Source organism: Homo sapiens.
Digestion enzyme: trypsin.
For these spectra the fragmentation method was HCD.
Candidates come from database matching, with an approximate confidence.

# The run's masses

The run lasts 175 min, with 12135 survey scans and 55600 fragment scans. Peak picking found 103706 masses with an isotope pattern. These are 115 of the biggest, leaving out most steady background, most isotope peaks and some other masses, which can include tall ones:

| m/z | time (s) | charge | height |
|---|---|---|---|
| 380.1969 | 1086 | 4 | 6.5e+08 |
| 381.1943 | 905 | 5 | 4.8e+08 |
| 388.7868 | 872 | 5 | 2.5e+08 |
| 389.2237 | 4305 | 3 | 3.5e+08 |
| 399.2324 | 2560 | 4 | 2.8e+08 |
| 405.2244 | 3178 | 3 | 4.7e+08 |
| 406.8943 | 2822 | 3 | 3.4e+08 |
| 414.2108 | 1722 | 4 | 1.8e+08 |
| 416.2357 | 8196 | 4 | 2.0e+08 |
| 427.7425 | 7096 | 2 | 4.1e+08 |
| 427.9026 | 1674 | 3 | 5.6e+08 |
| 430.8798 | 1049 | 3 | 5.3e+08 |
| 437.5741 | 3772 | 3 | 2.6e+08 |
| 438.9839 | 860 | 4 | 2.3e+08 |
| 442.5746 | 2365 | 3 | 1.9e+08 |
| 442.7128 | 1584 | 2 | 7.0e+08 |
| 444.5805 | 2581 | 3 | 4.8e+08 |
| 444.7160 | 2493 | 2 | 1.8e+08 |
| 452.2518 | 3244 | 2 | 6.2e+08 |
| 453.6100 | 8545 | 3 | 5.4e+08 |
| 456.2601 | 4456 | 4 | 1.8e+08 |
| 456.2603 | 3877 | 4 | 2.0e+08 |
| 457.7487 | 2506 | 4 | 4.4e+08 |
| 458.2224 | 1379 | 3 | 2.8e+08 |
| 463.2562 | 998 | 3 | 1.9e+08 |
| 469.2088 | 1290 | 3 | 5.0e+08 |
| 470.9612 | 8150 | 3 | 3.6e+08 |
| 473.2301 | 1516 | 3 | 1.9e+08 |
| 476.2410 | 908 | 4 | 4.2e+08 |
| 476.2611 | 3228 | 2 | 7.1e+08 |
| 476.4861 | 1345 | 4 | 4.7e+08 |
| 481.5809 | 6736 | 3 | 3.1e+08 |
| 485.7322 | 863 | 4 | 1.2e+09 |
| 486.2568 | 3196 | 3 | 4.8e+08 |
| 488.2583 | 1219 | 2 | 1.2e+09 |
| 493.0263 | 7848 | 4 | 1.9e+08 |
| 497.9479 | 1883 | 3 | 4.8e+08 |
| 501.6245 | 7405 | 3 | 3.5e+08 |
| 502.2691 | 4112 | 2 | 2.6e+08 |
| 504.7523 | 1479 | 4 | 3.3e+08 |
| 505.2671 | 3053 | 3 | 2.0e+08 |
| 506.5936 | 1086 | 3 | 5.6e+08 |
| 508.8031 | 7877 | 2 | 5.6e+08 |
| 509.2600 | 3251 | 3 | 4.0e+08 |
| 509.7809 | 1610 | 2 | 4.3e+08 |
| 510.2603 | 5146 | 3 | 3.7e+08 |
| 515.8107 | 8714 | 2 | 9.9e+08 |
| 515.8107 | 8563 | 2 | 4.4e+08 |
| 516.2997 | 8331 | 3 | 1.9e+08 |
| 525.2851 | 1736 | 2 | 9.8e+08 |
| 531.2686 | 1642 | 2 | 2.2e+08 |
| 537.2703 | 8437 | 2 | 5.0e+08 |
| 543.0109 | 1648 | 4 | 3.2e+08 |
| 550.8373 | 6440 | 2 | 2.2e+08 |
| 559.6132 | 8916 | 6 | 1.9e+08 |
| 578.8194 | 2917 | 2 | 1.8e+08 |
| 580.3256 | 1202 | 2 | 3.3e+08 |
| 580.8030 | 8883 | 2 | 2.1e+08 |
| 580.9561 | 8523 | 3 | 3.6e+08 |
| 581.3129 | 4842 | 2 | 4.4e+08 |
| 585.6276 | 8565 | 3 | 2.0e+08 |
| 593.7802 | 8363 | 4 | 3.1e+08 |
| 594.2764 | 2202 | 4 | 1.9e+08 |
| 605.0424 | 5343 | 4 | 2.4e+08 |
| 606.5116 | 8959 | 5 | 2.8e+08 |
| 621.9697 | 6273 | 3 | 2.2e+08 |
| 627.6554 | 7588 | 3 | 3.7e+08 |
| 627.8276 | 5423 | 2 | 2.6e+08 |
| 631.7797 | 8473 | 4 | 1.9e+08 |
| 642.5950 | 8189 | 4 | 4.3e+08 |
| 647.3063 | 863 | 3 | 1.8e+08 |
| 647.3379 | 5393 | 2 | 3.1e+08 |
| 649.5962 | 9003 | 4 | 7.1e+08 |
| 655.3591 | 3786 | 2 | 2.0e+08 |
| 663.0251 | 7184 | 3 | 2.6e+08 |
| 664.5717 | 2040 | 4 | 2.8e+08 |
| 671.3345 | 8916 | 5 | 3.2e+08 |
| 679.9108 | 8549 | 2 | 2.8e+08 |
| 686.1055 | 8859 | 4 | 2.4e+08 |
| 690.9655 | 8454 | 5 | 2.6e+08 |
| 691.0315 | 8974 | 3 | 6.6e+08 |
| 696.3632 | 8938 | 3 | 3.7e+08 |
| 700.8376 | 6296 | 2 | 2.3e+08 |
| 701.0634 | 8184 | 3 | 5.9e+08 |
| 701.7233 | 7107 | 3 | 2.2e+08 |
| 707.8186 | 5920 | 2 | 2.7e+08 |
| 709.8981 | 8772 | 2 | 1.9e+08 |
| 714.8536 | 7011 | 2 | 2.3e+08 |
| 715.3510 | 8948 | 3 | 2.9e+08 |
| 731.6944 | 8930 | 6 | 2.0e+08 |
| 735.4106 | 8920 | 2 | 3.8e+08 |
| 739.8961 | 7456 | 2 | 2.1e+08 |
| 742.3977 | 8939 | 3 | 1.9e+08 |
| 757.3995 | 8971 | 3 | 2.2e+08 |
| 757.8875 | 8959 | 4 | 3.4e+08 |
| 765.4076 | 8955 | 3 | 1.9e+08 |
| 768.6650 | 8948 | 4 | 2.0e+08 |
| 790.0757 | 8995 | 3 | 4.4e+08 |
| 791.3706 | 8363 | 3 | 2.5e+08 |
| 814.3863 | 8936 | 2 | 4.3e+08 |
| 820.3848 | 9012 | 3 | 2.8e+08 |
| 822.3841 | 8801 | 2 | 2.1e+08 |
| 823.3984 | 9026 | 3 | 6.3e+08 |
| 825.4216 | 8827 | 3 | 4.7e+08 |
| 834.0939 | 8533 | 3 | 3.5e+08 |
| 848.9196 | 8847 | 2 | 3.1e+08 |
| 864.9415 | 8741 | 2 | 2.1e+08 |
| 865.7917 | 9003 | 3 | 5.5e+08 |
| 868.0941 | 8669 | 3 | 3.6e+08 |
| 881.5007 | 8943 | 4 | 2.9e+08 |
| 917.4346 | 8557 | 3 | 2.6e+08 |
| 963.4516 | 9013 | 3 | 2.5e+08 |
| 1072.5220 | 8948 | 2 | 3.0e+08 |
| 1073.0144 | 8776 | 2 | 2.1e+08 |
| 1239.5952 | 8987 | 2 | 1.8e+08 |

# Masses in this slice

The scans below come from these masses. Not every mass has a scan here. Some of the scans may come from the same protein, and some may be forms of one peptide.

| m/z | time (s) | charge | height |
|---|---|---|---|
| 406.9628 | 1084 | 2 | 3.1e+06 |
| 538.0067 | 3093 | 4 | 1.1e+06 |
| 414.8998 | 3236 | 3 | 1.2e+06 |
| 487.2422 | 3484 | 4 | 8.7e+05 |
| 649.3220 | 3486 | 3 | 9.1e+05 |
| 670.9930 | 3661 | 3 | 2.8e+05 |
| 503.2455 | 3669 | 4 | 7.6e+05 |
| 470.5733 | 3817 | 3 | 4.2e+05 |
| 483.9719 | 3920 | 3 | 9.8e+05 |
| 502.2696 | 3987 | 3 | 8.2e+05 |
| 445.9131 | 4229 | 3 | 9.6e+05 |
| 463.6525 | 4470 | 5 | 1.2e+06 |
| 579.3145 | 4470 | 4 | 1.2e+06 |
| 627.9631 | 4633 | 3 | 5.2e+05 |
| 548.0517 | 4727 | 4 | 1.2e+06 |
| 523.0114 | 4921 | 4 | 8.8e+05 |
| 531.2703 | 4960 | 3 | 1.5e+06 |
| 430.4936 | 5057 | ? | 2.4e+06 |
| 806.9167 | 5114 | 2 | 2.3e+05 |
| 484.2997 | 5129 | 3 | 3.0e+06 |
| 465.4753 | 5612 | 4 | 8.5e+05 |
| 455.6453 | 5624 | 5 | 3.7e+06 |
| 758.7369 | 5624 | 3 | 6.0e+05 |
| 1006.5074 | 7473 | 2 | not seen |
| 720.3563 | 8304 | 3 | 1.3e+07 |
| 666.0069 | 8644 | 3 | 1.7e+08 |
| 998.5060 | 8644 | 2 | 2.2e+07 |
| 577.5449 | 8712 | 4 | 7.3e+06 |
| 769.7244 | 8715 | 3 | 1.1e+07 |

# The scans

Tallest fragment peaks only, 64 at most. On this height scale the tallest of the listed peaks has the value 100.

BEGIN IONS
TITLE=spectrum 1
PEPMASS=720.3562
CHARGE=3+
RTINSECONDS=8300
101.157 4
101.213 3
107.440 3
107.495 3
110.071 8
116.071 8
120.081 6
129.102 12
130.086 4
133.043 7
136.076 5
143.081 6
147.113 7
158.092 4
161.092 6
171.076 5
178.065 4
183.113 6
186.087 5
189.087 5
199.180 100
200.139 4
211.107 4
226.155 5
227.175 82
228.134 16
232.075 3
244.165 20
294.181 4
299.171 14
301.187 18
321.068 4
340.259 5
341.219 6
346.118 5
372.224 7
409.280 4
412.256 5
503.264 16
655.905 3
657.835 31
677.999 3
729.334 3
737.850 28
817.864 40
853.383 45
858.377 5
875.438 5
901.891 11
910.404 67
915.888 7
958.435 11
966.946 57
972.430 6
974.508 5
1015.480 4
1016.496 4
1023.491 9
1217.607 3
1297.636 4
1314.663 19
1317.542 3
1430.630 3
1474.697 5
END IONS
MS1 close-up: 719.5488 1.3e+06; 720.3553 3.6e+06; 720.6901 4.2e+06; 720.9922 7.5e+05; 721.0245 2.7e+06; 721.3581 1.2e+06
Fragment annotation: y1 +K at 147.113, y2 +P at 244.165, y3 +G at 301.187, y4 +A at 372.224, y5 +M at 503.264, y8 +RTD at 875.438, y9 +V at 974.508, y11 +GW at 1217.607, y12 +P at 1314.663, y12(2+) at 657.835, y13 +C[+57.0215] at 1474.697, y13(2+) at 737.850, y14(2+) +C[+57.0215] at 817.864, y15(2+) +A at 853.383, y16(2+) +N at 910.404, y17(2+) +L at 966.946, y18(2+) +L at 1023.491, b2 +IL at 227.175, b3 +L at 340.259, y1-H2O at 129.102, y1-NH3 at 130.086, y2-H2O at 226.155, y12-NH3 at 1297.636, y13-NH3(2+) at 729.334, y16-NH3(2+) at 901.891, a2 at 199.180, internal-NA-CO at 158.092, internal-NA at 186.087, internal-LN-CO at 200.139, internal-LN at 228.134, internal-AC[+57.0215] at 232.075, internal-LNA at 299.171, internal-C[+57.0215]C[+57.0215] at 321.068, internal-LLN at 341.219, internal-NAC[+57.0215] at 346.118, internal-LLNA at 412.256, immonium C(cam) at 133.043
Interpretation: ILLNAC[+57.0215]C[+57.0215]PGWVRTDMAGPK
Confidence: confident, 99%

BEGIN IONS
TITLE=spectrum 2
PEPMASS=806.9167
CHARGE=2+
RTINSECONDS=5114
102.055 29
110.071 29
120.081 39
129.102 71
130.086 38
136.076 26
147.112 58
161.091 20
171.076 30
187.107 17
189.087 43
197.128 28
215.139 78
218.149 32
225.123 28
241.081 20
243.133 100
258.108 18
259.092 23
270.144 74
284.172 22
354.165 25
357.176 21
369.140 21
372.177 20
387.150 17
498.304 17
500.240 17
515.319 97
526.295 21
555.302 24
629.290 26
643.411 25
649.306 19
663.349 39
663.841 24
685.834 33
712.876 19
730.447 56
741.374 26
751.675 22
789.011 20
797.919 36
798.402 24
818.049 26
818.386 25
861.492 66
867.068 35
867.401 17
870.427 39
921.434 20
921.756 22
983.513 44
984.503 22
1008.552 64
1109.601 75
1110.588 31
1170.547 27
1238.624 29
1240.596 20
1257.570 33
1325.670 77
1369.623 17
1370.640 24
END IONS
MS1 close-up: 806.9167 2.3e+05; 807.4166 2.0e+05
Fragment annotation: y1 +K at 147.112, y2 +A at 218.149, y5 +PSI at 515.319, y6 +K at 643.411, y7 +S at 730.447, y8 +M at 861.492, y9 +F at 1008.552, y10 +T at 1109.601, y10(2+) at 555.302, y11 +E at 1238.624, y12 +S at 1325.670, y12(2+) at 663.349, y13(2+) +V at 712.876, b2 +ST at 189.087, y1-H2O at 129.102, y1-NH3 at 130.086, b2-H2O at 171.076, b3-H2O at 270.144, b4-H2O at 357.176, a2 at 161.091, precursor-H2O(2+) at 797.919, precursor-NH3(2+) at 798.402, internal-VS at 187.107, immonium E at 102.055, immonium F at 120.081
Interpretation: STVSETFMSKPSIAK
Confidence: confident, 99%

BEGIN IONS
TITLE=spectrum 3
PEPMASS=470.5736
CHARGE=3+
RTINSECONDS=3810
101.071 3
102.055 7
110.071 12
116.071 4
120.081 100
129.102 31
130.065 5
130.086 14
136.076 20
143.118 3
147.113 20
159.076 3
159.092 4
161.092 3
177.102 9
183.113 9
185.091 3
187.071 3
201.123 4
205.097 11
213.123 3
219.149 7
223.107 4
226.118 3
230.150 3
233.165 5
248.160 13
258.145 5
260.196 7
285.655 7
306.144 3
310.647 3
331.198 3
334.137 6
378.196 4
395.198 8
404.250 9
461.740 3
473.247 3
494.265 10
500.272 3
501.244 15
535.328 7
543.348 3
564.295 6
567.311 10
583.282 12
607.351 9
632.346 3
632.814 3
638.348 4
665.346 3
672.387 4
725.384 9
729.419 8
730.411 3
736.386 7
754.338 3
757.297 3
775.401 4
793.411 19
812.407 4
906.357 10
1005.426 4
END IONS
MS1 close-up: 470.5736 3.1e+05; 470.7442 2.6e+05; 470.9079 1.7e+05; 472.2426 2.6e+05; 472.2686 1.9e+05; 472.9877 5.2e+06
Fragment annotation: y1 +K at 147.113, y2 +T at 248.160, y4 +GV at 404.250, y5 +Y at 567.311, y6 +A at 638.348, y7 +S at 725.384, y8 +S at 812.407, b2 +KE at 258.145, b4 +GW at 501.244, y1-H2O at 129.102, y1-NH3 at 130.086, y2-NH3(2+) at 116.071, a2 at 230.150, a4 at 473.247, immonium E at 102.055, immonium Y at 136.076, immonium W at 159.092
Interpretation: KEGWPSSAYGVTK
Confidence: confident, 99%

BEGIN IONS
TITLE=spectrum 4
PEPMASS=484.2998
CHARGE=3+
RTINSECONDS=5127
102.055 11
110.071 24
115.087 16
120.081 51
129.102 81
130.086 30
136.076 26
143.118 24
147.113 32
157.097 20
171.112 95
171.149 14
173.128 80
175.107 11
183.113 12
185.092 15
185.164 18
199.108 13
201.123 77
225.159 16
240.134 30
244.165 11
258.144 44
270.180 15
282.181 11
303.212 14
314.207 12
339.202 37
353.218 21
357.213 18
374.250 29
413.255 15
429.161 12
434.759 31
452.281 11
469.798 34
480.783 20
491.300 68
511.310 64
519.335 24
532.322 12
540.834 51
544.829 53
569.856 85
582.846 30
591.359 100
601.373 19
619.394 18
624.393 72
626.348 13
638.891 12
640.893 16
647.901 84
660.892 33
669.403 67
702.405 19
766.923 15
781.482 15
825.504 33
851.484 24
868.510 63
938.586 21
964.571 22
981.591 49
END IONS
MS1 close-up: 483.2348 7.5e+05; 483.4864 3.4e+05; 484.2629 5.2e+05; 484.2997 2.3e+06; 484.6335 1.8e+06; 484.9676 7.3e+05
Fragment annotation: y1 +K at 147.113, y2 +R at 303.212, y3 +A at 374.250, y4 +H at 511.310, y5 +I at 624.393, y6 +R[+0.9840] at 781.482, y7 +S at 868.510, y7(2+) at 434.759, y8 +L at 981.591, y8(2+) at 491.300, y9(2+) +V at 540.834, y10(2+) +T at 591.359, y11(2+) +V at 640.893, y12(2+) +G at 669.403, b2 +IG at 171.112, b3 +V at 270.180, y1-H2O at 129.102, y1-NH3 at 130.086, y7-NH3 at 851.484, y8-NH3 at 964.571, y9-NH3(2+) at 532.322, y10-NH3(2+) at 582.846, y12-NH3(2+) at 660.892, b4-H2O at 353.218, b5-H2O at 452.281, a2 at 143.118, internal-GV at 157.097, internal-VT-CO at 173.128, internal-VT-H2O at 183.113, internal-VT at 201.123, internal-GVT-H2O at 240.134, internal-GVT at 258.144, internal-TVL at 314.207, internal-GVTV at 357.213, immonium H at 110.071
Interpretation: IGVTVLSR[+0.9840]IHARK
Confidence: fairly confident, 90%

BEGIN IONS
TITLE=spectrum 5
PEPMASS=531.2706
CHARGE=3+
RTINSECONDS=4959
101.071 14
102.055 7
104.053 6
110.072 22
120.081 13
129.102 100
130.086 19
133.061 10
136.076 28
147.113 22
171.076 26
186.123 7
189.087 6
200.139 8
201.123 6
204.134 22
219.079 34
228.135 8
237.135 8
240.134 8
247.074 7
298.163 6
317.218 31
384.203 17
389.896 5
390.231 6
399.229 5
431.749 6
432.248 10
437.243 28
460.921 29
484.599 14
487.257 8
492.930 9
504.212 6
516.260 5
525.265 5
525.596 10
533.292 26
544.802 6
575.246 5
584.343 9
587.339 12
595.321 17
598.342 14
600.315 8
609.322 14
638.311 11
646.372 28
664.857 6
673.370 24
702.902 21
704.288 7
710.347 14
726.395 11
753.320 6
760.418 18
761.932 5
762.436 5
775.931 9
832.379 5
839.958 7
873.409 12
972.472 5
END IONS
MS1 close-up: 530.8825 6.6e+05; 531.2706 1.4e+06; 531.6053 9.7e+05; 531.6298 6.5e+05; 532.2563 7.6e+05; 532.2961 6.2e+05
Fragment annotation: y1 +K at 147.113, y2 +G at 204.134, y3 +L at 317.218, y4 +D at 432.248, y5 +T at 533.292, y6 +L at 646.372, y7 +N at 760.418, y10(2+) +AEK at 544.802, y11(2+) +E at 609.322, y12(2+) +K at 673.370, y13(3+) +M at 492.930, b2 +DM at 247.074, b4 +KE at 504.212, b5 +A at 575.246, b6 +E at 704.288, b7 +K at 832.379, y1-H2O at 129.102, y1-NH3 at 130.086, y2-H2O at 186.123, y5-NH3 at 516.260, y11-H2O(2+) at 600.315, y12-NH3(2+) at 664.857, a2 at 219.079, precursor-H2O(3+) at 525.265, precursor-NH3(3+) at 525.596, immonium E at 102.055, immonium M at 104.053
Interpretation: DMKEAEKNLTDLGK
Confidence: confident, 99%

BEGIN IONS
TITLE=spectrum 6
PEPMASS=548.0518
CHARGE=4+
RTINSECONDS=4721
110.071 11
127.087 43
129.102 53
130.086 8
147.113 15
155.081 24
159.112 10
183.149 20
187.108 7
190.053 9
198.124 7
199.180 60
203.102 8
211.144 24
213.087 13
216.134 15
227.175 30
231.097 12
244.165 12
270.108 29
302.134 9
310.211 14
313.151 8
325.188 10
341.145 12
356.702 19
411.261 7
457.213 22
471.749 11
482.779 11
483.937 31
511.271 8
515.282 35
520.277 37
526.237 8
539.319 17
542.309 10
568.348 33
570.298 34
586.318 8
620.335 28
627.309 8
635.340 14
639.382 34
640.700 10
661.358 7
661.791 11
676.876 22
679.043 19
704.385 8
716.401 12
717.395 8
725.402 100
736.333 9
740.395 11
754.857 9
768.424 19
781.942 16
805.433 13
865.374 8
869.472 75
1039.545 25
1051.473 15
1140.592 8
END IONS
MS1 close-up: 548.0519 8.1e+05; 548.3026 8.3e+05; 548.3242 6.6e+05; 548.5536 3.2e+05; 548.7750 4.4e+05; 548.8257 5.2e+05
Fragment annotation: y1 +K at 147.113, y5 at 704.385, y6 +T at 805.433, y7(2+) +H at 471.749, y8 +P at 1039.545, y8(2+) at 520.277, y9 +T at 1140.592, y10(2+) +V at 620.335, y11(2+) +L at 676.876, y12(2+) +P at 725.402, y12(3+) at 483.937, y13(2+) +L at 781.942, y17(3+) at 640.700, y18(3+) +D at 679.043, b2 +GP at 155.081, b3 +D at 270.108, b4 +A at 341.145, b7 +ASK at 627.309, b8 +L at 740.395, y1-H2O at 129.102, y1-NH3 at 130.086, y8-H2O(2+) at 511.271, y12-H2O(2+) at 716.401, a2 at 127.087, a4 at 313.151, internal-LP-CO at 183.149, internal-SK-H2O at 198.124, internal-LP at 211.144, internal-PD at 213.087, internal-SK at 216.134, internal-PLV at 310.211, internal-PLVT at 411.261, immonium H at 110.071
Interpretation: GPDAASKLPLVTPHTQC[+57.0215]RLK
Confidence: confident, 99%

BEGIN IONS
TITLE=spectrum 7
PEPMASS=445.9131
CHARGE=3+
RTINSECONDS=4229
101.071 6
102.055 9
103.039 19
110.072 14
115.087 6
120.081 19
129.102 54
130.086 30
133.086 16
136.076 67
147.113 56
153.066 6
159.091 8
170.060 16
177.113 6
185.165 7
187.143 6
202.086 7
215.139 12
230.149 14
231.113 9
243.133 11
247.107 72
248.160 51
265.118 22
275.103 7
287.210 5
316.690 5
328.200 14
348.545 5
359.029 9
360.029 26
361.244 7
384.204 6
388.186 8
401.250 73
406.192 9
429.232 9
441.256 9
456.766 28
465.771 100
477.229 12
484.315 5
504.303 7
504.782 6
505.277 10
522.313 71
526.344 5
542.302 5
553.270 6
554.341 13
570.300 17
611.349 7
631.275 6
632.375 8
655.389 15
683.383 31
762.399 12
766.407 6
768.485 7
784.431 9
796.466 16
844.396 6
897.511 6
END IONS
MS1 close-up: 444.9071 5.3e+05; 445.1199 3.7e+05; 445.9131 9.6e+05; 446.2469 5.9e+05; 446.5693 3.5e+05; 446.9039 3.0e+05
Fragment annotation: y1 +K at 147.113, y2 +T at 248.160, y3 +I at 361.244, y7(2+) at 401.250, y8(2+) +E at 465.771, y9(2+) +L at 522.313, y9(3+) at 348.545, b3 +EYL at 406.192, y1-H2O at 129.102, y1-NH3 at 130.086, y2-H2O at 230.149, y8-H2O(2+) at 456.766, b2-H2O at 275.103, b3-H2O at 388.186, b7-H2O at 844.396, a1 at 102.055, a2 at 265.118, internal-IT-CO at 187.143, internal-IT at 215.139, internal-LE at 243.133, internal-GRNL at 441.256, immonium Y at 136.076
Interpretation: EYLEGRNLITK
Confidence: confident, 99%

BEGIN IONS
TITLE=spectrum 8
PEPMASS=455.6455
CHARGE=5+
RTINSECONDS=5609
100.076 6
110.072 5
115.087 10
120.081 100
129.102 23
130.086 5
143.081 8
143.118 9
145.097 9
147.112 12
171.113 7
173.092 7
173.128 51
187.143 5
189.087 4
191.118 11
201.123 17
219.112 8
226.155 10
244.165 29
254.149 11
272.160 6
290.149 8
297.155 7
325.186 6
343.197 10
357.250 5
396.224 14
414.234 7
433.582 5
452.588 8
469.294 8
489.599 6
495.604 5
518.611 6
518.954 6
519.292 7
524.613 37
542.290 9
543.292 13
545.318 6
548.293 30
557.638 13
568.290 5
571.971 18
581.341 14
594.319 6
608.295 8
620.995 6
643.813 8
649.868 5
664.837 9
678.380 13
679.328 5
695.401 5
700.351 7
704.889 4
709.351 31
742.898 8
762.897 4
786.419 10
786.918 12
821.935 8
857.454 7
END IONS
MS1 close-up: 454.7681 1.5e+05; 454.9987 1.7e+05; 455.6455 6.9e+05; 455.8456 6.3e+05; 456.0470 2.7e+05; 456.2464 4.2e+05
Fragment annotation: y1 +K at 147.112, y2 +P at 244.165, y3 +L at 357.250, y8(2+) at 469.294, y10(2+) +SH at 581.341, y11(2+) +H at 649.868, y11(3+) at 433.582, y12(2+) +G at 678.380, y12(3+) at 452.588, y13(2+) +E at 742.898, y13(3+) at 495.604, y14(2+) +S at 786.419, y14(3+) at 524.613, y15(2+) +A at 821.935, y15(3+) at 548.293, y16(2+) +A at 857.454, y16(3+) at 571.971, y17(3+) +F at 620.995, b2 +AT at 173.092, b3 +V at 272.160, b4 +A at 343.197, b5 +A at 414.234, y1-H2O at 129.102, y1-NH3 at 130.086, y2-H2O at 226.155, b3-H2O at 254.149, b4-H2O at 325.186, b5-H2O at 396.224, b6-H2O at 543.292, a2 at 145.097, internal-AA-CO at 115.087, internal-AA at 143.081, internal-VA-CO at 143.118, internal-VA at 171.113, internal-TV-CO at 173.128, internal-AF-CO at 191.118, internal-TV at 201.123, internal-AF at 219.112, internal-AAF at 290.149, immonium H at 110.072, immonium F at 120.081, y14(2+) isotope at 786.918
Interpretation: ATVAAFAASEGHSHPRVVELPK
Confidence: confident, 99%

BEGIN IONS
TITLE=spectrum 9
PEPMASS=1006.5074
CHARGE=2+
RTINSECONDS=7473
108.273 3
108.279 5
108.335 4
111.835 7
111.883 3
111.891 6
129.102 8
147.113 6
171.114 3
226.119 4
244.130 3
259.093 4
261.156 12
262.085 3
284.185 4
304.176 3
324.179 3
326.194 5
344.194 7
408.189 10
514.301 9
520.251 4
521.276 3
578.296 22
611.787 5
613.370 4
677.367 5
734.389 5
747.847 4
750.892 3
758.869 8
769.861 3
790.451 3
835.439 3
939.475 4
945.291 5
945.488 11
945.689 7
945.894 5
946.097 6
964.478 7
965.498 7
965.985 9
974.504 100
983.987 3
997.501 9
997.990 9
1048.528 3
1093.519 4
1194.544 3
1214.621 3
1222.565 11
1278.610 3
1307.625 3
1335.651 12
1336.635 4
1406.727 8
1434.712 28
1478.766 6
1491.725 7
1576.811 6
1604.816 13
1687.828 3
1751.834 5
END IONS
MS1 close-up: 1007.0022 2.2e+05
Fragment annotation: y1 +K at 147.113, y2 +N at 261.156, y3 +M[+15.9949] at 408.189, y4 +L at 521.276, y5 +G at 578.296, y6 +V at 677.367, y7 +L at 790.451, y9 +EE at 1048.528, y11 +TE at 1278.610, b2 +FR at 304.176, b4 +SE at 520.251, b6 +TI at 734.389, b7 +T at 835.439, b8 +E at 964.478, b9 +E at 1093.519, b10 +E at 1222.565, b10(2+) at 611.787, b11 +L at 1335.651, b12 +V at 1434.712, b13 +G at 1491.725, b14 +L at 1604.816, b15 +M[+15.9949] at 1751.834, y1-H2O at 129.102, y2-NH3 at 244.130, y3-CH4SO at 344.194, y5-CH4SO at 514.301, y6-CH4SO at 613.370, y11-CH4SO at 1214.621, a12 at 1406.727, precursor-CH4SO(2+) at 974.504, precursor-H2O(2+) at 997.501, precursor-NH3(2+) at 997.990
Interpretation: FRSETITEEELVGLM[+15.9949]NK
Confidence: confident, 99%

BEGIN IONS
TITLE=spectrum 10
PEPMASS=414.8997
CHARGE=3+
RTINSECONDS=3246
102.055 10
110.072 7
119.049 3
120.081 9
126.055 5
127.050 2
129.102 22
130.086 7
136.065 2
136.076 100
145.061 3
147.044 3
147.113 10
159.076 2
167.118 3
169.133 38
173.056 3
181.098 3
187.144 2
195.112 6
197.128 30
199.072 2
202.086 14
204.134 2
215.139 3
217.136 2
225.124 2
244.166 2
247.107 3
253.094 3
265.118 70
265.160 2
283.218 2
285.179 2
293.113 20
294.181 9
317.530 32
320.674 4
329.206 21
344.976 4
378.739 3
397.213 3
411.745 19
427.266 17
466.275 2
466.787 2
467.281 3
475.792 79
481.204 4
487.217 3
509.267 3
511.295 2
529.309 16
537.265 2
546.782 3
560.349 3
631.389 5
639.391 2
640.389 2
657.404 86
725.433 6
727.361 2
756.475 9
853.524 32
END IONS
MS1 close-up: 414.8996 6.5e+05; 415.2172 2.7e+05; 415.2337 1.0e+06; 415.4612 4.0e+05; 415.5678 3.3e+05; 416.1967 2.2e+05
Fragment annotation: y1 +K at 147.113, y2 +G at 204.134, y5 +TRV at 560.349, y6 +P at 657.404, y6(2+) at 329.206, y7 +V at 756.475, y7(2+) at 378.739, y8 +P at 853.524, y8(2+) at 427.266, y8(3+) at 285.179, y9(2+) +P at 475.792, y9(3+) at 317.530, b2 +YE at 293.113, b4 +PP at 487.217, y1-H2O at 129.102, y1-NH3 at 130.086, y6-H2O at 639.391, y9-H2O(2+) at 466.787, y9-NH3(2+) at 467.281, a2 at 265.118, internal-PP-CO at 167.118, internal-PV-CO at 169.133, internal-PP at 195.112, internal-PV at 197.128, internal-PPV at 294.181, internal-PTRVG at 511.295, immonium E at 102.055, immonium Y at 136.076
Interpretation: YEPPVPTRVGK
Confidence: confident, 99%

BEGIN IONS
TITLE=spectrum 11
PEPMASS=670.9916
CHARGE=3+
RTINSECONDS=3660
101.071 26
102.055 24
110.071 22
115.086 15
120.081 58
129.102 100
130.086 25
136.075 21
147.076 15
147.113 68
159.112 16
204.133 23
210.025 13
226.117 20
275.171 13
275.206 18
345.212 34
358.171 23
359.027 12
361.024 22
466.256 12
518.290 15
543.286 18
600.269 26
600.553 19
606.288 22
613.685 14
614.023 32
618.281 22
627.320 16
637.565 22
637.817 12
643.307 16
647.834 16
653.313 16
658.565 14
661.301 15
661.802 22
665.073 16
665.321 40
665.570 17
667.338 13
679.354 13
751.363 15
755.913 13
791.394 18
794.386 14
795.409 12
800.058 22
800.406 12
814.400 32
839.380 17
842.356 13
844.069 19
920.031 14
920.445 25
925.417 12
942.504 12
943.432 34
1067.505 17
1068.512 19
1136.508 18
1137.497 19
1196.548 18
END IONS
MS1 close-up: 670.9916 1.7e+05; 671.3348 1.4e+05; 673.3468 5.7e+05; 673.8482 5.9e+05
Fragment annotation: y1 +K at 147.113, y2 +K at 275.206, y4 +NE at 518.290, y6 +C[+57.0215]I at 791.394, y7 +E at 920.445, y8 +F at 1067.505, y9 +E at 1196.548, b6 at 618.281, b7(2+) +P at 358.171, b8 +V at 814.400, b9 +E at 943.432, y1-H2O at 129.102, y1-NH3 at 130.086, b6-H2O at 600.269, b9-H2O at 925.417, a1 at 102.055, immonium F at 120.081, y8 isotope at 1068.512
Interpretation: EASRSSPVEFEC[+57.0215]INEKK picked at isotope +1
Confidence: confident, 99%

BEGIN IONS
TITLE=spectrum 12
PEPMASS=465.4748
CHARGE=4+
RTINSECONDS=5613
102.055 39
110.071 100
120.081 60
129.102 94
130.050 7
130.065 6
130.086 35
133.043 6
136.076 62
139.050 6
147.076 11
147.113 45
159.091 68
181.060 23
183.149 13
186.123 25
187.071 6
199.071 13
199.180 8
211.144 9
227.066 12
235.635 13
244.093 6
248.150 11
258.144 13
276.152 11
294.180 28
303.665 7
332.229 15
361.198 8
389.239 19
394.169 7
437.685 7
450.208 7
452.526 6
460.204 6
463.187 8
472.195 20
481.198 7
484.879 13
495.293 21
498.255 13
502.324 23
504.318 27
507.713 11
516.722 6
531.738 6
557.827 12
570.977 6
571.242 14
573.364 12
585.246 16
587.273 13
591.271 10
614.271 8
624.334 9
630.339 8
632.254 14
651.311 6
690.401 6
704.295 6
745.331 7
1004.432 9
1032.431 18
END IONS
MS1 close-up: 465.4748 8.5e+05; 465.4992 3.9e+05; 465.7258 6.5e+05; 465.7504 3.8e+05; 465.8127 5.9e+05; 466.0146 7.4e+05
Fragment annotation: y1 +K at 147.113, y2 +F at 294.180, y4 +PI at 504.318, y5 +W at 690.401, b3 +RGF at 361.198, b4 +H at 498.255, b6(2+) +C[+57.0215]E at 394.169, b7(2+) +S at 437.685, b8(2+) +S at 481.198, b9 +A at 1032.431, b9(2+) at 516.722, b10(2+) +H at 585.246, b11(3+) +W at 452.526, b12(3+) +P at 484.879, y1-H2O at 129.102, y1-NH3 at 130.086, b8-H2O(2+) at 472.195, b9-H2O(2+) at 507.713, a9 at 1004.432, internal-PI-CO at 183.149, internal-PI at 211.144, immonium E at 102.055, immonium H at 110.071, immonium F at 120.081, immonium C(cam) at 133.043, immonium W at 159.091
Interpretation: RGFHC[+57.0215]ESSAHWPIFK
Confidence: confident, 99%

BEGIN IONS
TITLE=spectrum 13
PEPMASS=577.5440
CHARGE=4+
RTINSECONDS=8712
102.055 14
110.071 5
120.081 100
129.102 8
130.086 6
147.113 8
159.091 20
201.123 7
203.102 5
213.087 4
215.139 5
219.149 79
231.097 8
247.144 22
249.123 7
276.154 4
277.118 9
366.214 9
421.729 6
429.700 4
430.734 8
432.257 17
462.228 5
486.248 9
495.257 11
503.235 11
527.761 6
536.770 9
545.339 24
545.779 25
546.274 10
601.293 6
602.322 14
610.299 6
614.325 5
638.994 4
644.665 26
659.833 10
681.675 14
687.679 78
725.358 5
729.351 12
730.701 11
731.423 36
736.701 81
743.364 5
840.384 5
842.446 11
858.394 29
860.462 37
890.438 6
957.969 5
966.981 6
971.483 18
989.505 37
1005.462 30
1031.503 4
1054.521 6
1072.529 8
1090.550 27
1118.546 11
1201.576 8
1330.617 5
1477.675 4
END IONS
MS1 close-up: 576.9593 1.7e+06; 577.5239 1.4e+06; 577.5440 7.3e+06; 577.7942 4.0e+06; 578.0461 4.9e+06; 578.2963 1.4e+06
Fragment annotation: y1 +K at 147.113, y2 +E at 276.154, y3 +R at 432.257, y4 +L at 545.339, y5 +W at 731.423, y5(2+) at 366.214, y8 +TEE at 1090.550, y8(2+) at 545.779, y9(2+) +L at 602.322, y15(3+) at 644.665, y16(3+) +E at 687.679, y17(3+) +F at 736.701, b2 +VF at 247.144, b7 at 860.462, b7(2+) at 430.734, b8 +E at 989.505, b8(2+) at 495.257, b11(2+) +DLT at 659.833, y1-H2O at 129.102, y1-NH3 at 130.086, y8-H2O(2+) at 536.770, b7-H2O at 842.446, b7-H2O(2+) at 421.729, b8-H2O(2+) at 486.248, a2 at 219.149, internal-TE-CO at 203.102, internal-TE-H2O at 213.087, internal-LT at 215.139, internal-TE at 231.097, internal-FE-CO at 249.123, internal-FE at 277.118, immonium E at 102.055, immonium F at 120.081, immonium W at 159.091
Interpretation: VFEIRNTEDLTEEWLREK
Confidence: confident, 99%

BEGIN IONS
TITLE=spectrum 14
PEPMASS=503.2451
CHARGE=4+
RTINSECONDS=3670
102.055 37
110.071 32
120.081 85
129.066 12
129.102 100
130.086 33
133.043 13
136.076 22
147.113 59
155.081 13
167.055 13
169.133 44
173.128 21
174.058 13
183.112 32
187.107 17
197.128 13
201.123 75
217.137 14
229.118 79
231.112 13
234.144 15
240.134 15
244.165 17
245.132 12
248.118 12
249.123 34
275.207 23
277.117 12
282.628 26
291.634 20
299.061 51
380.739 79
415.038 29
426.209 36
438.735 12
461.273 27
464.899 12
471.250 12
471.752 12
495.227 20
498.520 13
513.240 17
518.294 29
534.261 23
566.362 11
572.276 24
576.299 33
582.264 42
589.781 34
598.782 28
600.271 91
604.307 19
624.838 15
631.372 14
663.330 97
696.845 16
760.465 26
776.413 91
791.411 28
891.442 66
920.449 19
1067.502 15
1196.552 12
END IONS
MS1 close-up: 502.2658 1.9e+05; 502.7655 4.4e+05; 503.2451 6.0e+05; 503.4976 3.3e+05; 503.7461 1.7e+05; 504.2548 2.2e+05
Fragment annotation: y1 +K at 147.113, y2 +K at 275.207, y4 +NE at 518.294, y5 +I at 631.372, y6 +C[+57.0215] at 791.411, y7 +E at 920.449, y8 +F at 1067.502, y8(2+) at 534.261, y9 +E at 1196.552, y9(2+) at 598.782, y11(2+) +PV at 696.845, y11(3+) at 464.899, y1-H2O at 129.102, y1-NH3 at 130.086, y9-H2O(2+) at 589.781, b4-H2O at 426.209, b5-H2O at 513.240, b6-H2O at 600.271, a1 at 102.055, immonium F at 120.081, immonium C(cam) at 133.043
Interpretation: EASRSSPVEFEC[+57.0215]INEKK
Confidence: confident, 99%

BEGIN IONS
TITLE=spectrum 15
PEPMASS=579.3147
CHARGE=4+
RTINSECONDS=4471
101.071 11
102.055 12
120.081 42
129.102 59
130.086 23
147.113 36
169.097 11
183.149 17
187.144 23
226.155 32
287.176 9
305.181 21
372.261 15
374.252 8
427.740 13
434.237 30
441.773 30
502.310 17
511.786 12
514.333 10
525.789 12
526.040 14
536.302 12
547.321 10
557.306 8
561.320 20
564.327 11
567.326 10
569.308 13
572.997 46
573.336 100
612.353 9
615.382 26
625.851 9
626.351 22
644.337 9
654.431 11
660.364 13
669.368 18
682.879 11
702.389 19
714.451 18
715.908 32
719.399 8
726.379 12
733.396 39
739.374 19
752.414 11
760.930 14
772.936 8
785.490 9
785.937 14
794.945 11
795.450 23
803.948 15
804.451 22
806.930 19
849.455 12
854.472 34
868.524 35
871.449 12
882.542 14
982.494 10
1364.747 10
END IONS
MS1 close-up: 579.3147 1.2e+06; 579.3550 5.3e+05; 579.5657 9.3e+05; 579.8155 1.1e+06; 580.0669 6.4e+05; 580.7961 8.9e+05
Fragment annotation: y1 +K at 147.113, y3 +AR at 374.252, y4 +Q at 502.310, y5(2+) +A at 287.176, y6 +E at 702.389, y7 +F at 849.455, y18(4+) at 525.789, b5 at 567.326, b10(2+) at 569.308, b11(2+) +L at 625.851, b12(2+) +S at 669.368, b13(2+) +Q at 733.396, b14(2+) +F at 806.930, b15(2+) +E at 871.449, y1-H2O at 129.102, y1-NH3 at 130.086, b12-H2O(2+) at 660.364, immonium Q at 101.071, immonium E at 102.055, immonium F at 120.081, y18(4+) isotope at 526.040
Interpretation: VDVRPATRQNLSQFEAQARK
Confidence: confident, 99%

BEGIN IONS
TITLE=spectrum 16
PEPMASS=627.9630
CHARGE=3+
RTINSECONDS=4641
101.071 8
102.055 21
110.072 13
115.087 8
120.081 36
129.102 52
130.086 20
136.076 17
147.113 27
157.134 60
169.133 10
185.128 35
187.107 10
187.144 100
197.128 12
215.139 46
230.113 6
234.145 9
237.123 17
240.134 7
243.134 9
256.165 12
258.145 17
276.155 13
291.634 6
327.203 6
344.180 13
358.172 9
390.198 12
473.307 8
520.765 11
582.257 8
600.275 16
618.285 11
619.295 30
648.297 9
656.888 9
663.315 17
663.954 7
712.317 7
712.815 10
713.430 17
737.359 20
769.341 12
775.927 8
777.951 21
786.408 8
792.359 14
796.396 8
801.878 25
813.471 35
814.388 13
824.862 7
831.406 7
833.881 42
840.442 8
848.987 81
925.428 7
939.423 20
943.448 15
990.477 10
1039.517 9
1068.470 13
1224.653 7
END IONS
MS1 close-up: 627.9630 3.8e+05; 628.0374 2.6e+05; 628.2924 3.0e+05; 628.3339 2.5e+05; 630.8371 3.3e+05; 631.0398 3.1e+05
Relative to scan 14, this peptide measures about 128.08 Da lighter. Recurring here: that scan's y1. Shifted by that mass: that scan's y6 to 663.315 (y5 here), y7 to 792.359 (y6 here), y8 to 939.423 (y7 here), y9 to 1068.470 (y8 here).
Fragment annotation: y1 +K at 147.113, y2 +E at 276.155, y3 +N at 390.198, y5 +C[+57.0215]I at 663.315, y6 +E at 792.359, y7 +F at 939.423, y8 +E at 1068.470, b6 at 618.285, b7(2+) +P at 358.172, b9 +VE at 943.448, y1-H2O at 129.102, y1-NH3 at 130.086, y2-H2O at 258.145, b6-H2O at 600.275, b8-H2O at 796.396, b9-H2O at 925.428, a1 at 102.055, immonium F at 120.081
Interpretation: EASRSSPVEFEC[+57.0215]INEK
Confidence: fairly confident, 90%

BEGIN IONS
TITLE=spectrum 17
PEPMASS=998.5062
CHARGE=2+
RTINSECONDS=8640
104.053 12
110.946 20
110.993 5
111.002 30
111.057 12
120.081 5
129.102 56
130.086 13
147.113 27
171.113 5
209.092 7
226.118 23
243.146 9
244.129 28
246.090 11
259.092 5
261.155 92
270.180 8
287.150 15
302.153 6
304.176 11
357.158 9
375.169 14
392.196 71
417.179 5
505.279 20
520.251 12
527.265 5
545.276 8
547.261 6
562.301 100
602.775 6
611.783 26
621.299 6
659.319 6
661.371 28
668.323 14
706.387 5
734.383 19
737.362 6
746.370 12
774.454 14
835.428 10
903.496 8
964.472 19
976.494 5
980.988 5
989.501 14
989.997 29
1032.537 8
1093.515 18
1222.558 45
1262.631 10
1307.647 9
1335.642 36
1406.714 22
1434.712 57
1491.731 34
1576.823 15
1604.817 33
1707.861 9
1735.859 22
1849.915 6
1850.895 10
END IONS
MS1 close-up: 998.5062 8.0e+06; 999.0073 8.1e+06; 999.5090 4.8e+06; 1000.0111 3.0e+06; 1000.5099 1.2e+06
Against scan 9, this peptide measures about 16.00 Da lighter. Shared peaks include that scan's b10, b10(2+), b11, b12, b13, b14, y1 and y2. Moved by the same mass: scan 9's b15 to 1735.859, y3 to 392.196, y4 to 505.279, y5 to 562.301, y6 to 661.371.
Fragment annotation: y1 +K at 147.113, y2 +N at 261.155, y3 +M at 392.196, y4 +L at 505.279, y5 +G at 562.301, y6 +V at 661.371, y7 +L at 774.454, y8 +E at 903.496, y9 +E at 1032.537, y11 +TE at 1262.631, b2 +FR at 304.176, b4 +SE at 520.251, b5 +T at 621.299, b6 +I at 734.383, b7 +T at 835.428, b8 +E at 964.472, b9 +E at 1093.515, b9(2+) at 547.261, b10 +E at 1222.558, b10(2+) at 611.783, b11 +L at 1335.642, b11(2+) at 668.323, b12 +V at 1434.712, b13 +G at 1491.731, b13(2+) at 746.370, b14 +L at 1604.817, b15 +M at 1735.859, b16 +N at 1849.915, y1-H2O at 129.102, y1-NH3 at 130.086, y2-H2O at 243.146, y2-NH3 at 244.129, y3-NH3 at 375.169, y5-NH3 at 545.276, b2-NH3 at 287.150, b10-H2O(2+) at 602.775, b11-H2O(2+) at 659.319, b13-H2O(2+) at 737.362, a6 at 706.387, a11 at 1307.647, a12 at 1406.714, a14 at 1576.823, a15 at 1707.861, precursor-H2O(2+) at 989.501, precursor-NH3(2+) at 989.997, internal-GL at 171.113, internal-MN at 246.090, internal-EE at 259.092, internal-LVG at 270.180, internal-GLM at 302.153, immonium M at 104.053, immonium F at 120.081
Interpretation: FRSETITEEELVGLMNK
Confidence: confident, 99%

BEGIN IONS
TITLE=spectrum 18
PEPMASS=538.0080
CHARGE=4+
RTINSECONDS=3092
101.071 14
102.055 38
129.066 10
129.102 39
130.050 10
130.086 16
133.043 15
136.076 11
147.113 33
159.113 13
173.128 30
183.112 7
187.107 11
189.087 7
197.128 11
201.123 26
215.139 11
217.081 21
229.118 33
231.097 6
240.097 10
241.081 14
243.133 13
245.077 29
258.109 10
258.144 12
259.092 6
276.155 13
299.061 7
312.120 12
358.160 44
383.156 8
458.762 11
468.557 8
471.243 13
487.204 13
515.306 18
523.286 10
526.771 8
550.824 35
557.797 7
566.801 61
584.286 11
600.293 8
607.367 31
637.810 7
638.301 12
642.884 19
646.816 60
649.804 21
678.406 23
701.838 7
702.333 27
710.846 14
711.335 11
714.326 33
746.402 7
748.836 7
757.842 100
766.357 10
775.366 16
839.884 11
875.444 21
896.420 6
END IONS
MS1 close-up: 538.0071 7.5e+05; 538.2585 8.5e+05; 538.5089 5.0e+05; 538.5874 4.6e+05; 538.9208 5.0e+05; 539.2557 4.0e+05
Fragment annotation: y1 +K at 147.113, y2 +E at 276.155, y7(2+) at 458.762, y8(2+) +E at 523.286, y9(2+) +S at 566.801, y10(2+) +C[+57.0215] at 646.816, y11(2+) +Q at 710.846, y12(2+) +E at 775.366, y13(2+) +E at 839.884, b2 +ID at 229.118, b3 +E at 358.160, b4 +L at 471.243, b5 +E at 600.293, y1-H2O at 129.102, y1-NH3 at 130.086, y2-H2O at 258.144, y9-H2O(2+) at 557.797, y10-H2O(2+) at 637.810, y10-NH3(2+) at 638.301, y11-H2O(2+) at 701.838, y11-NH3(2+) at 702.333, y12-H2O(2+) at 766.357, a2 at 201.123, internal-DELE at 487.204, immonium Q at 101.071, immonium E at 102.055, immonium C(cam) at 133.043
Interpretation: IDELEEQC[+57.0215]SEINREKEK
Confidence: confident, 99%

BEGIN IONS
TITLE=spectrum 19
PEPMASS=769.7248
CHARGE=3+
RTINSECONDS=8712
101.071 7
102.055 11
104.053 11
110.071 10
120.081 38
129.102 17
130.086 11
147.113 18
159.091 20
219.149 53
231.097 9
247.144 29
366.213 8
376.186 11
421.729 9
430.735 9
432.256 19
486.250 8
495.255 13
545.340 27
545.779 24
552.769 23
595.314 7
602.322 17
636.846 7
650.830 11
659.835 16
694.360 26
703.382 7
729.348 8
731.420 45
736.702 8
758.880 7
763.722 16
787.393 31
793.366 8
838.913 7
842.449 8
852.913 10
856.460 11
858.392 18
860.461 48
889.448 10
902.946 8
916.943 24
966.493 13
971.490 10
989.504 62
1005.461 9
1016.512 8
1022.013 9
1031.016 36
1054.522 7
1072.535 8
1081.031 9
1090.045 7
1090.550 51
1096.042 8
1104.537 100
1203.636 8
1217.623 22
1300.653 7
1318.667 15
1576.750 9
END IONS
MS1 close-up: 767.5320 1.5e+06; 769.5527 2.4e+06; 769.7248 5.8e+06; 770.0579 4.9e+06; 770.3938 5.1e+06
Same neutral mass as scan 13, in a different charge state and at about the same time. Shared peaks include that scan's y3, y4, y5, y5(2+), y8, y8(2+), y9(2+) and y17(3+).
Fragment annotation: y1 +K at 147.113, y3 +RE at 432.256, y4 +L at 545.340, y5 +W at 731.420, y5(2+) at 366.213, y8 +TEE at 1090.550, y8(2+) at 545.779, y9 +L at 1203.636, y9(2+) at 602.322, y15(2+) at 966.493, y16(2+) +E at 1031.016, y17(3+) +F at 736.702, b2 +VF at 247.144, b3 +E at 376.186, b7 at 860.461, b7(2+) at 430.735, b8 +E at 989.504, b8(2+) at 495.255, b9 +D at 1104.537, b9(2+) at 552.769, b10 +L at 1217.623, b11 +T at 1318.667, b11(2+) at 659.835, b13 +EE at 1576.750, b16(2+) +WLR at 1016.512, b17(2+) +E at 1081.031, y1-H2O at 129.102, y1-NH3 at 130.086, y8-H2O at 1072.535, y16-H2O(2+) at 1022.013, y17-NH3(2+) at 1096.042, b7-H2O at 842.449, b7-H2O(2+) at 421.729, b8-H2O at 971.490, b8-H2O(2+) at 486.250, b11-H2O at 1300.653, b11-H2O(2+) at 650.830, a2 at 219.149, precursor-H2O(3+) at 763.722, internal-TE at 231.097, immonium E at 102.055, immonium F at 120.081, immonium W at 159.091
Interpretation: VFEIRNTEDLTEEWLREK
Confidence: confident, 99%

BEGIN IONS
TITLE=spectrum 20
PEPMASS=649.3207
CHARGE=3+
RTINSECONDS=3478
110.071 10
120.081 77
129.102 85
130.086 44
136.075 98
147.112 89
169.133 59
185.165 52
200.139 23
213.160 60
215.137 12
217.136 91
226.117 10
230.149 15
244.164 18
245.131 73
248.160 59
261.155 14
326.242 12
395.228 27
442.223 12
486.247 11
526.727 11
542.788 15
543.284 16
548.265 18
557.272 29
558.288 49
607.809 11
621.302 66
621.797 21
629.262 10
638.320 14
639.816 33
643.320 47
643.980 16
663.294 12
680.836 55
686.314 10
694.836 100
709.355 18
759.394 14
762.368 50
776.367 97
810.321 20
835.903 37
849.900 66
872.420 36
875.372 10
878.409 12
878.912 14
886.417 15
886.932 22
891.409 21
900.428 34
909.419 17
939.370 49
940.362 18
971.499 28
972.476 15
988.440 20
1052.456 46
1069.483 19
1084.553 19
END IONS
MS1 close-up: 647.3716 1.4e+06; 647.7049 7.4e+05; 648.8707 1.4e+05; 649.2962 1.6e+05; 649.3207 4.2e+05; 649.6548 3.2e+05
Fragment annotation: y1 +K at 147.112, y2 +T at 248.160, y3 +F at 395.228, y4 +Y at 558.288, b7(2+) at 442.223, b9(2+) +TE at 557.272, b10(2+) +Q at 621.302, b11(2+) +F at 694.836, b12(2+) +Y at 776.367, b13(2+) +F at 849.900, b14(2+) +T at 900.428, y1-H2O at 129.102, y1-NH3 at 130.086, y2-H2O at 230.149, y14-H2O(2+) at 886.417, b9-H2O(2+) at 548.265, precursor-H2O(3+) at 643.320, immonium F at 120.081, immonium Y at 136.075
Interpretation: RRANQQETEQFYFTK
Confidence: confident, 99%

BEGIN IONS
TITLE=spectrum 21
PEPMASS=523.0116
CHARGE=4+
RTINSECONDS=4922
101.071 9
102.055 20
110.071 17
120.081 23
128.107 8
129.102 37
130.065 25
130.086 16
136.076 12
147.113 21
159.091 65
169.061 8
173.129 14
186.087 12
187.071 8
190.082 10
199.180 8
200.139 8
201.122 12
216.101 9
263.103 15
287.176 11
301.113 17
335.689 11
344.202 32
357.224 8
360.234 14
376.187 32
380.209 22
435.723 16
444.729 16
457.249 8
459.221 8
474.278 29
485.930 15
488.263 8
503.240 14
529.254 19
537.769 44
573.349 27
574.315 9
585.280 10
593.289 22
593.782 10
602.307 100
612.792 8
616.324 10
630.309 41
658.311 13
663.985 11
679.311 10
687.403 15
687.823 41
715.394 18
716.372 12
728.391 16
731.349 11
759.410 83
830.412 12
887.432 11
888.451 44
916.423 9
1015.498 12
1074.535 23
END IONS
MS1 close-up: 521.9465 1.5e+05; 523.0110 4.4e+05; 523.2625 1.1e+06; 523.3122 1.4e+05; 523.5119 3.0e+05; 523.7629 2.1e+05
Fragment annotation: y1 +K at 147.113, y3 +GR at 360.234, y4 +N at 474.278, y5 +V at 573.349, y5(2+) at 287.176, y7 +GE at 759.410, y7(2+) at 380.209, y8 +E at 888.451, y8(2+) at 444.729, y9 +W at 1074.535, y9(2+) at 537.769, y11(2+) +GQ at 630.309, y12(2+) +N[+0.9840] at 687.823, y17(3+) at 663.985, b2 +VT at 201.122, b3 +R at 357.224, b4 +M at 488.263, b5 +N at 602.307, b6 +I at 715.394, b7 +N[+0.9840] at 830.412, b8 +G at 887.432, b9 +Q at 1015.498, y1-H2O at 129.102, y1-NH3 at 130.086, y4-NH3 at 457.249, y8-H2O(2+) at 435.723, y9-NH3(2+) at 529.254, y10-NH3(2+) at 593.289, y12-NH3(2+) at 679.311, b5-NH3 at 585.280, a2 at 173.129, a5 at 574.315, internal-EG-H2O at 169.061, internal-GQ at 186.087, internal-EG at 187.071, internal-N[+0.9840]GQ at 301.113, internal-TRMN at 503.240, immonium Q at 101.071, immonium E at 102.055, immonium W at 159.091
Interpretation: VTRMNIN[+0.9840]GQWEGEVNGRK
Confidence: confident, 99%

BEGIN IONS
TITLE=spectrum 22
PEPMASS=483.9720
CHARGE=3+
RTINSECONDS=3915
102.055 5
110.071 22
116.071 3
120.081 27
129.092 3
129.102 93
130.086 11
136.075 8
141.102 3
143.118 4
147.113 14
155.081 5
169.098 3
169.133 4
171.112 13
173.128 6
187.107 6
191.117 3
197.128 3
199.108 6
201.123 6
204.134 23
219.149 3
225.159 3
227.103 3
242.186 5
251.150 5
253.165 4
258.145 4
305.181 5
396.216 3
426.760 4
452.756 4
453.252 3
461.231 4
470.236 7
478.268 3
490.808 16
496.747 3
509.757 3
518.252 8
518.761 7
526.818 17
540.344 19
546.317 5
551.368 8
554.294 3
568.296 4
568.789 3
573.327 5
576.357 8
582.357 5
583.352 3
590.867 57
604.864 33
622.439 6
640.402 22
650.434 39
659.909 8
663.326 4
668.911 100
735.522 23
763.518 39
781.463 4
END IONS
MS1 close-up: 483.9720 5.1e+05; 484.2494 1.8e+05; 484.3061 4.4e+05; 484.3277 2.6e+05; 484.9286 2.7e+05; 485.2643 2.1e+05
Compared with scan 4, the neutral mass is about 0.98 Da lighter. Recurring here: that scan's b2 and y1. Moved by the same mass, divided by the ion's charge: that scan's y8(2+) to 490.808, y9(2+) to 540.344, y10(2+) to 590.867, y11(2+) to 640.402, y12(2+) to 668.911.
Fragment annotation: y1 +K at 147.113, y8(2+) at 490.808, y9(2+) +V at 540.344, y10(2+) +T at 590.867, y11(2+) +V at 640.402, y12(2+) +G at 668.911, b2 +IG at 171.112, y1-H2O at 129.102, y1-NH3 at 130.086, y10-NH3(2+) at 582.357, y12-H2O(2+) at 659.909, a2 at 143.118, a3 at 242.186, internal-GVT at 258.145, immonium H at 110.071
Interpretation: IGVTVLSRIHARK
Confidence: confident, 99%

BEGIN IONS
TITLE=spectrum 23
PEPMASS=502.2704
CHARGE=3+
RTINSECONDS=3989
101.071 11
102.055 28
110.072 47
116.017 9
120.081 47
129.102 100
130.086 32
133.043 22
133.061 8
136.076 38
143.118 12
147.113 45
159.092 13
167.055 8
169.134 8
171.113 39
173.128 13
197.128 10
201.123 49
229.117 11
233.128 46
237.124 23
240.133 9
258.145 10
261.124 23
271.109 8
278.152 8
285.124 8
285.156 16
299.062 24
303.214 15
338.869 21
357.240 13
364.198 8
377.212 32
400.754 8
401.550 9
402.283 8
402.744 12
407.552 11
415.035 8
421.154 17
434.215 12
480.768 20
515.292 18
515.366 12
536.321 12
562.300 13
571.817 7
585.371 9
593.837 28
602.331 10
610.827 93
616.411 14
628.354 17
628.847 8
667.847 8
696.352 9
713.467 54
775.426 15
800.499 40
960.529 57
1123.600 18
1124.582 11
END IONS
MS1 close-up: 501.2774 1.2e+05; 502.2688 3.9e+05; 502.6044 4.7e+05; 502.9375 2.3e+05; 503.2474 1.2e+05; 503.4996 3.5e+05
Fragment annotation: y1 +K at 147.113, y2 +R at 303.214, y3 +V at 402.283, y4 +L at 515.366, y5 +T at 616.411, y6 +P at 713.467, y6(2+) at 357.240, y7 +S at 800.499, y7(2+) at 400.754, y8 +C[+57.0215] at 960.529, y8(2+) at 480.768, y9 +Y at 1123.600, y9(2+) at 562.300, y10(2+) +P at 610.827, y10(3+) at 407.552, y11(2+) +N at 667.847, y12(2+) +G at 696.352, b2 +LG at 171.113, b3 +N at 285.156, y1-H2O at 129.102, y1-NH3 at 130.086, b4-H2O at 364.198, a2 at 143.118, internal-PY-CO at 233.128, internal-PY at 261.124, internal-PYC[+57.0215] at 421.154, immonium C(cam) at 133.043, immonium Y at 136.076
Interpretation: LGNPYC[+57.0215]SPTLVRK
Confidence: confident, 99%

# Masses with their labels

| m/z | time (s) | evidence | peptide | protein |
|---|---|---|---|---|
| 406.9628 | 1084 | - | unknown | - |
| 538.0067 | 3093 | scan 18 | IDELEEQC[+57.0215]SEINREKEK | HOMER2 |
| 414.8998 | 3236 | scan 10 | YEPPVPTRVGK | PSMC1 |
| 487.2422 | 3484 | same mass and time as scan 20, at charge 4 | RRANQQETEQFYFTK | SRGAP2 |
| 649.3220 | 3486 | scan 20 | RRANQQETEQFYFTK | SRGAP2 |
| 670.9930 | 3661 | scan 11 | EASRSSPVEFEC[+57.0215]INEKK picked at isotope +1 | CPNE3 |
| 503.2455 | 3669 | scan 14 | EASRSSPVEFEC[+57.0215]INEKK | CPNE3 |
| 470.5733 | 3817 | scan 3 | KEGWPSSAYGVTK | CBR1 |
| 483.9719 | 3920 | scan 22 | IGVTVLSRIHARK | CBR1 |
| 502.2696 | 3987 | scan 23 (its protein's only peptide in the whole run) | LGNPYC[+57.0215]SPTLVRK | SH2D5 (rests on one peptide) |
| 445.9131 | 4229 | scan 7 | EYLEGRNLITK | SRGAP2 |
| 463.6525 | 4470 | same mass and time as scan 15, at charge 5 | VDVRPATRQNLSQFEAQARK | CPSF7 |
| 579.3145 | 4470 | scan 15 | VDVRPATRQNLSQFEAQARK | CPSF7 |
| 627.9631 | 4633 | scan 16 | EASRSSPVEFEC[+57.0215]INEK | CPNE3 |
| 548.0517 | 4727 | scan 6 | GPDAASKLPLVTPHTQC[+57.0215]RLK | PSMC1 |
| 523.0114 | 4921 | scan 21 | VTRMNIN[+0.9840]GQWEGEVNGRK | CRKL |
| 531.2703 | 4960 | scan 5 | DMKEAEKNLTDLGK | SNAP25 |
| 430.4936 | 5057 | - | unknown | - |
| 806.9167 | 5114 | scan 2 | STVSETFMSKPSIAK | SRGAP2 (or a close relative) |
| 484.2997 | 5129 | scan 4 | IGVTVLSR[+0.9840]IHARK | CBR1 |
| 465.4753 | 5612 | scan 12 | RGFHC[+57.0215]ESSAHWPIFK | EIF3B |
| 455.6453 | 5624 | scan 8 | ATVAAFAASEGHSHPRVVELPK | LIN7A (or a close relative) |
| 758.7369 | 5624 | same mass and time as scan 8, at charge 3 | ATVAAFAASEGHSHPRVVELPK | LIN7A (or a close relative) |
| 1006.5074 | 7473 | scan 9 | FRSETITEEELVGLM[+15.9949]NK | CBR1 |
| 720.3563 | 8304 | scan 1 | ILLNAC[+57.0215]C[+57.0215]PGWVRTDMAGPK | CBR1 |
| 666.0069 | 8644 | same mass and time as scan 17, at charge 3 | FRSETITEEELVGLMNK | CBR1 |
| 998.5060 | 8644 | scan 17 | FRSETITEEELVGLMNK | CBR1 |
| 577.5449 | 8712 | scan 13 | VFEIRNTEDLTEEWLREK | GMFB |
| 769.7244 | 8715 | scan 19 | VFEIRNTEDLTEEWLREK | GMFB |

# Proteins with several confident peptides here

- Scans 1, 3, 4, 9, 17 and 22: 4 peptides of Carbonyl reductase [NADPH] 1 (CBR1, P16152). These scans cover residues 158-174, 186-211 and 221-239 of its 277 residues.
- Scans 2, 7 and 20: 3 peptides of SLIT-ROBO Rho GTPase-activating protein 2 (SRGAP2, O75044). These scans cover residues 424-453 and 456-466 of its 1071 residues. 1 of the peptides could also come from a close relative.
- Scans 6 and 10: 2 peptides of 26S proteasome regulatory subunit 4 (PSMC1, P62191). These scans cover residues 25-35 and 42-61 of its 440 residues.
- Scans 11, 14 and 16: 2 peptides of Copine-3 (CPNE3, O75131). These scans cover residues 238-254 of its 537 residues.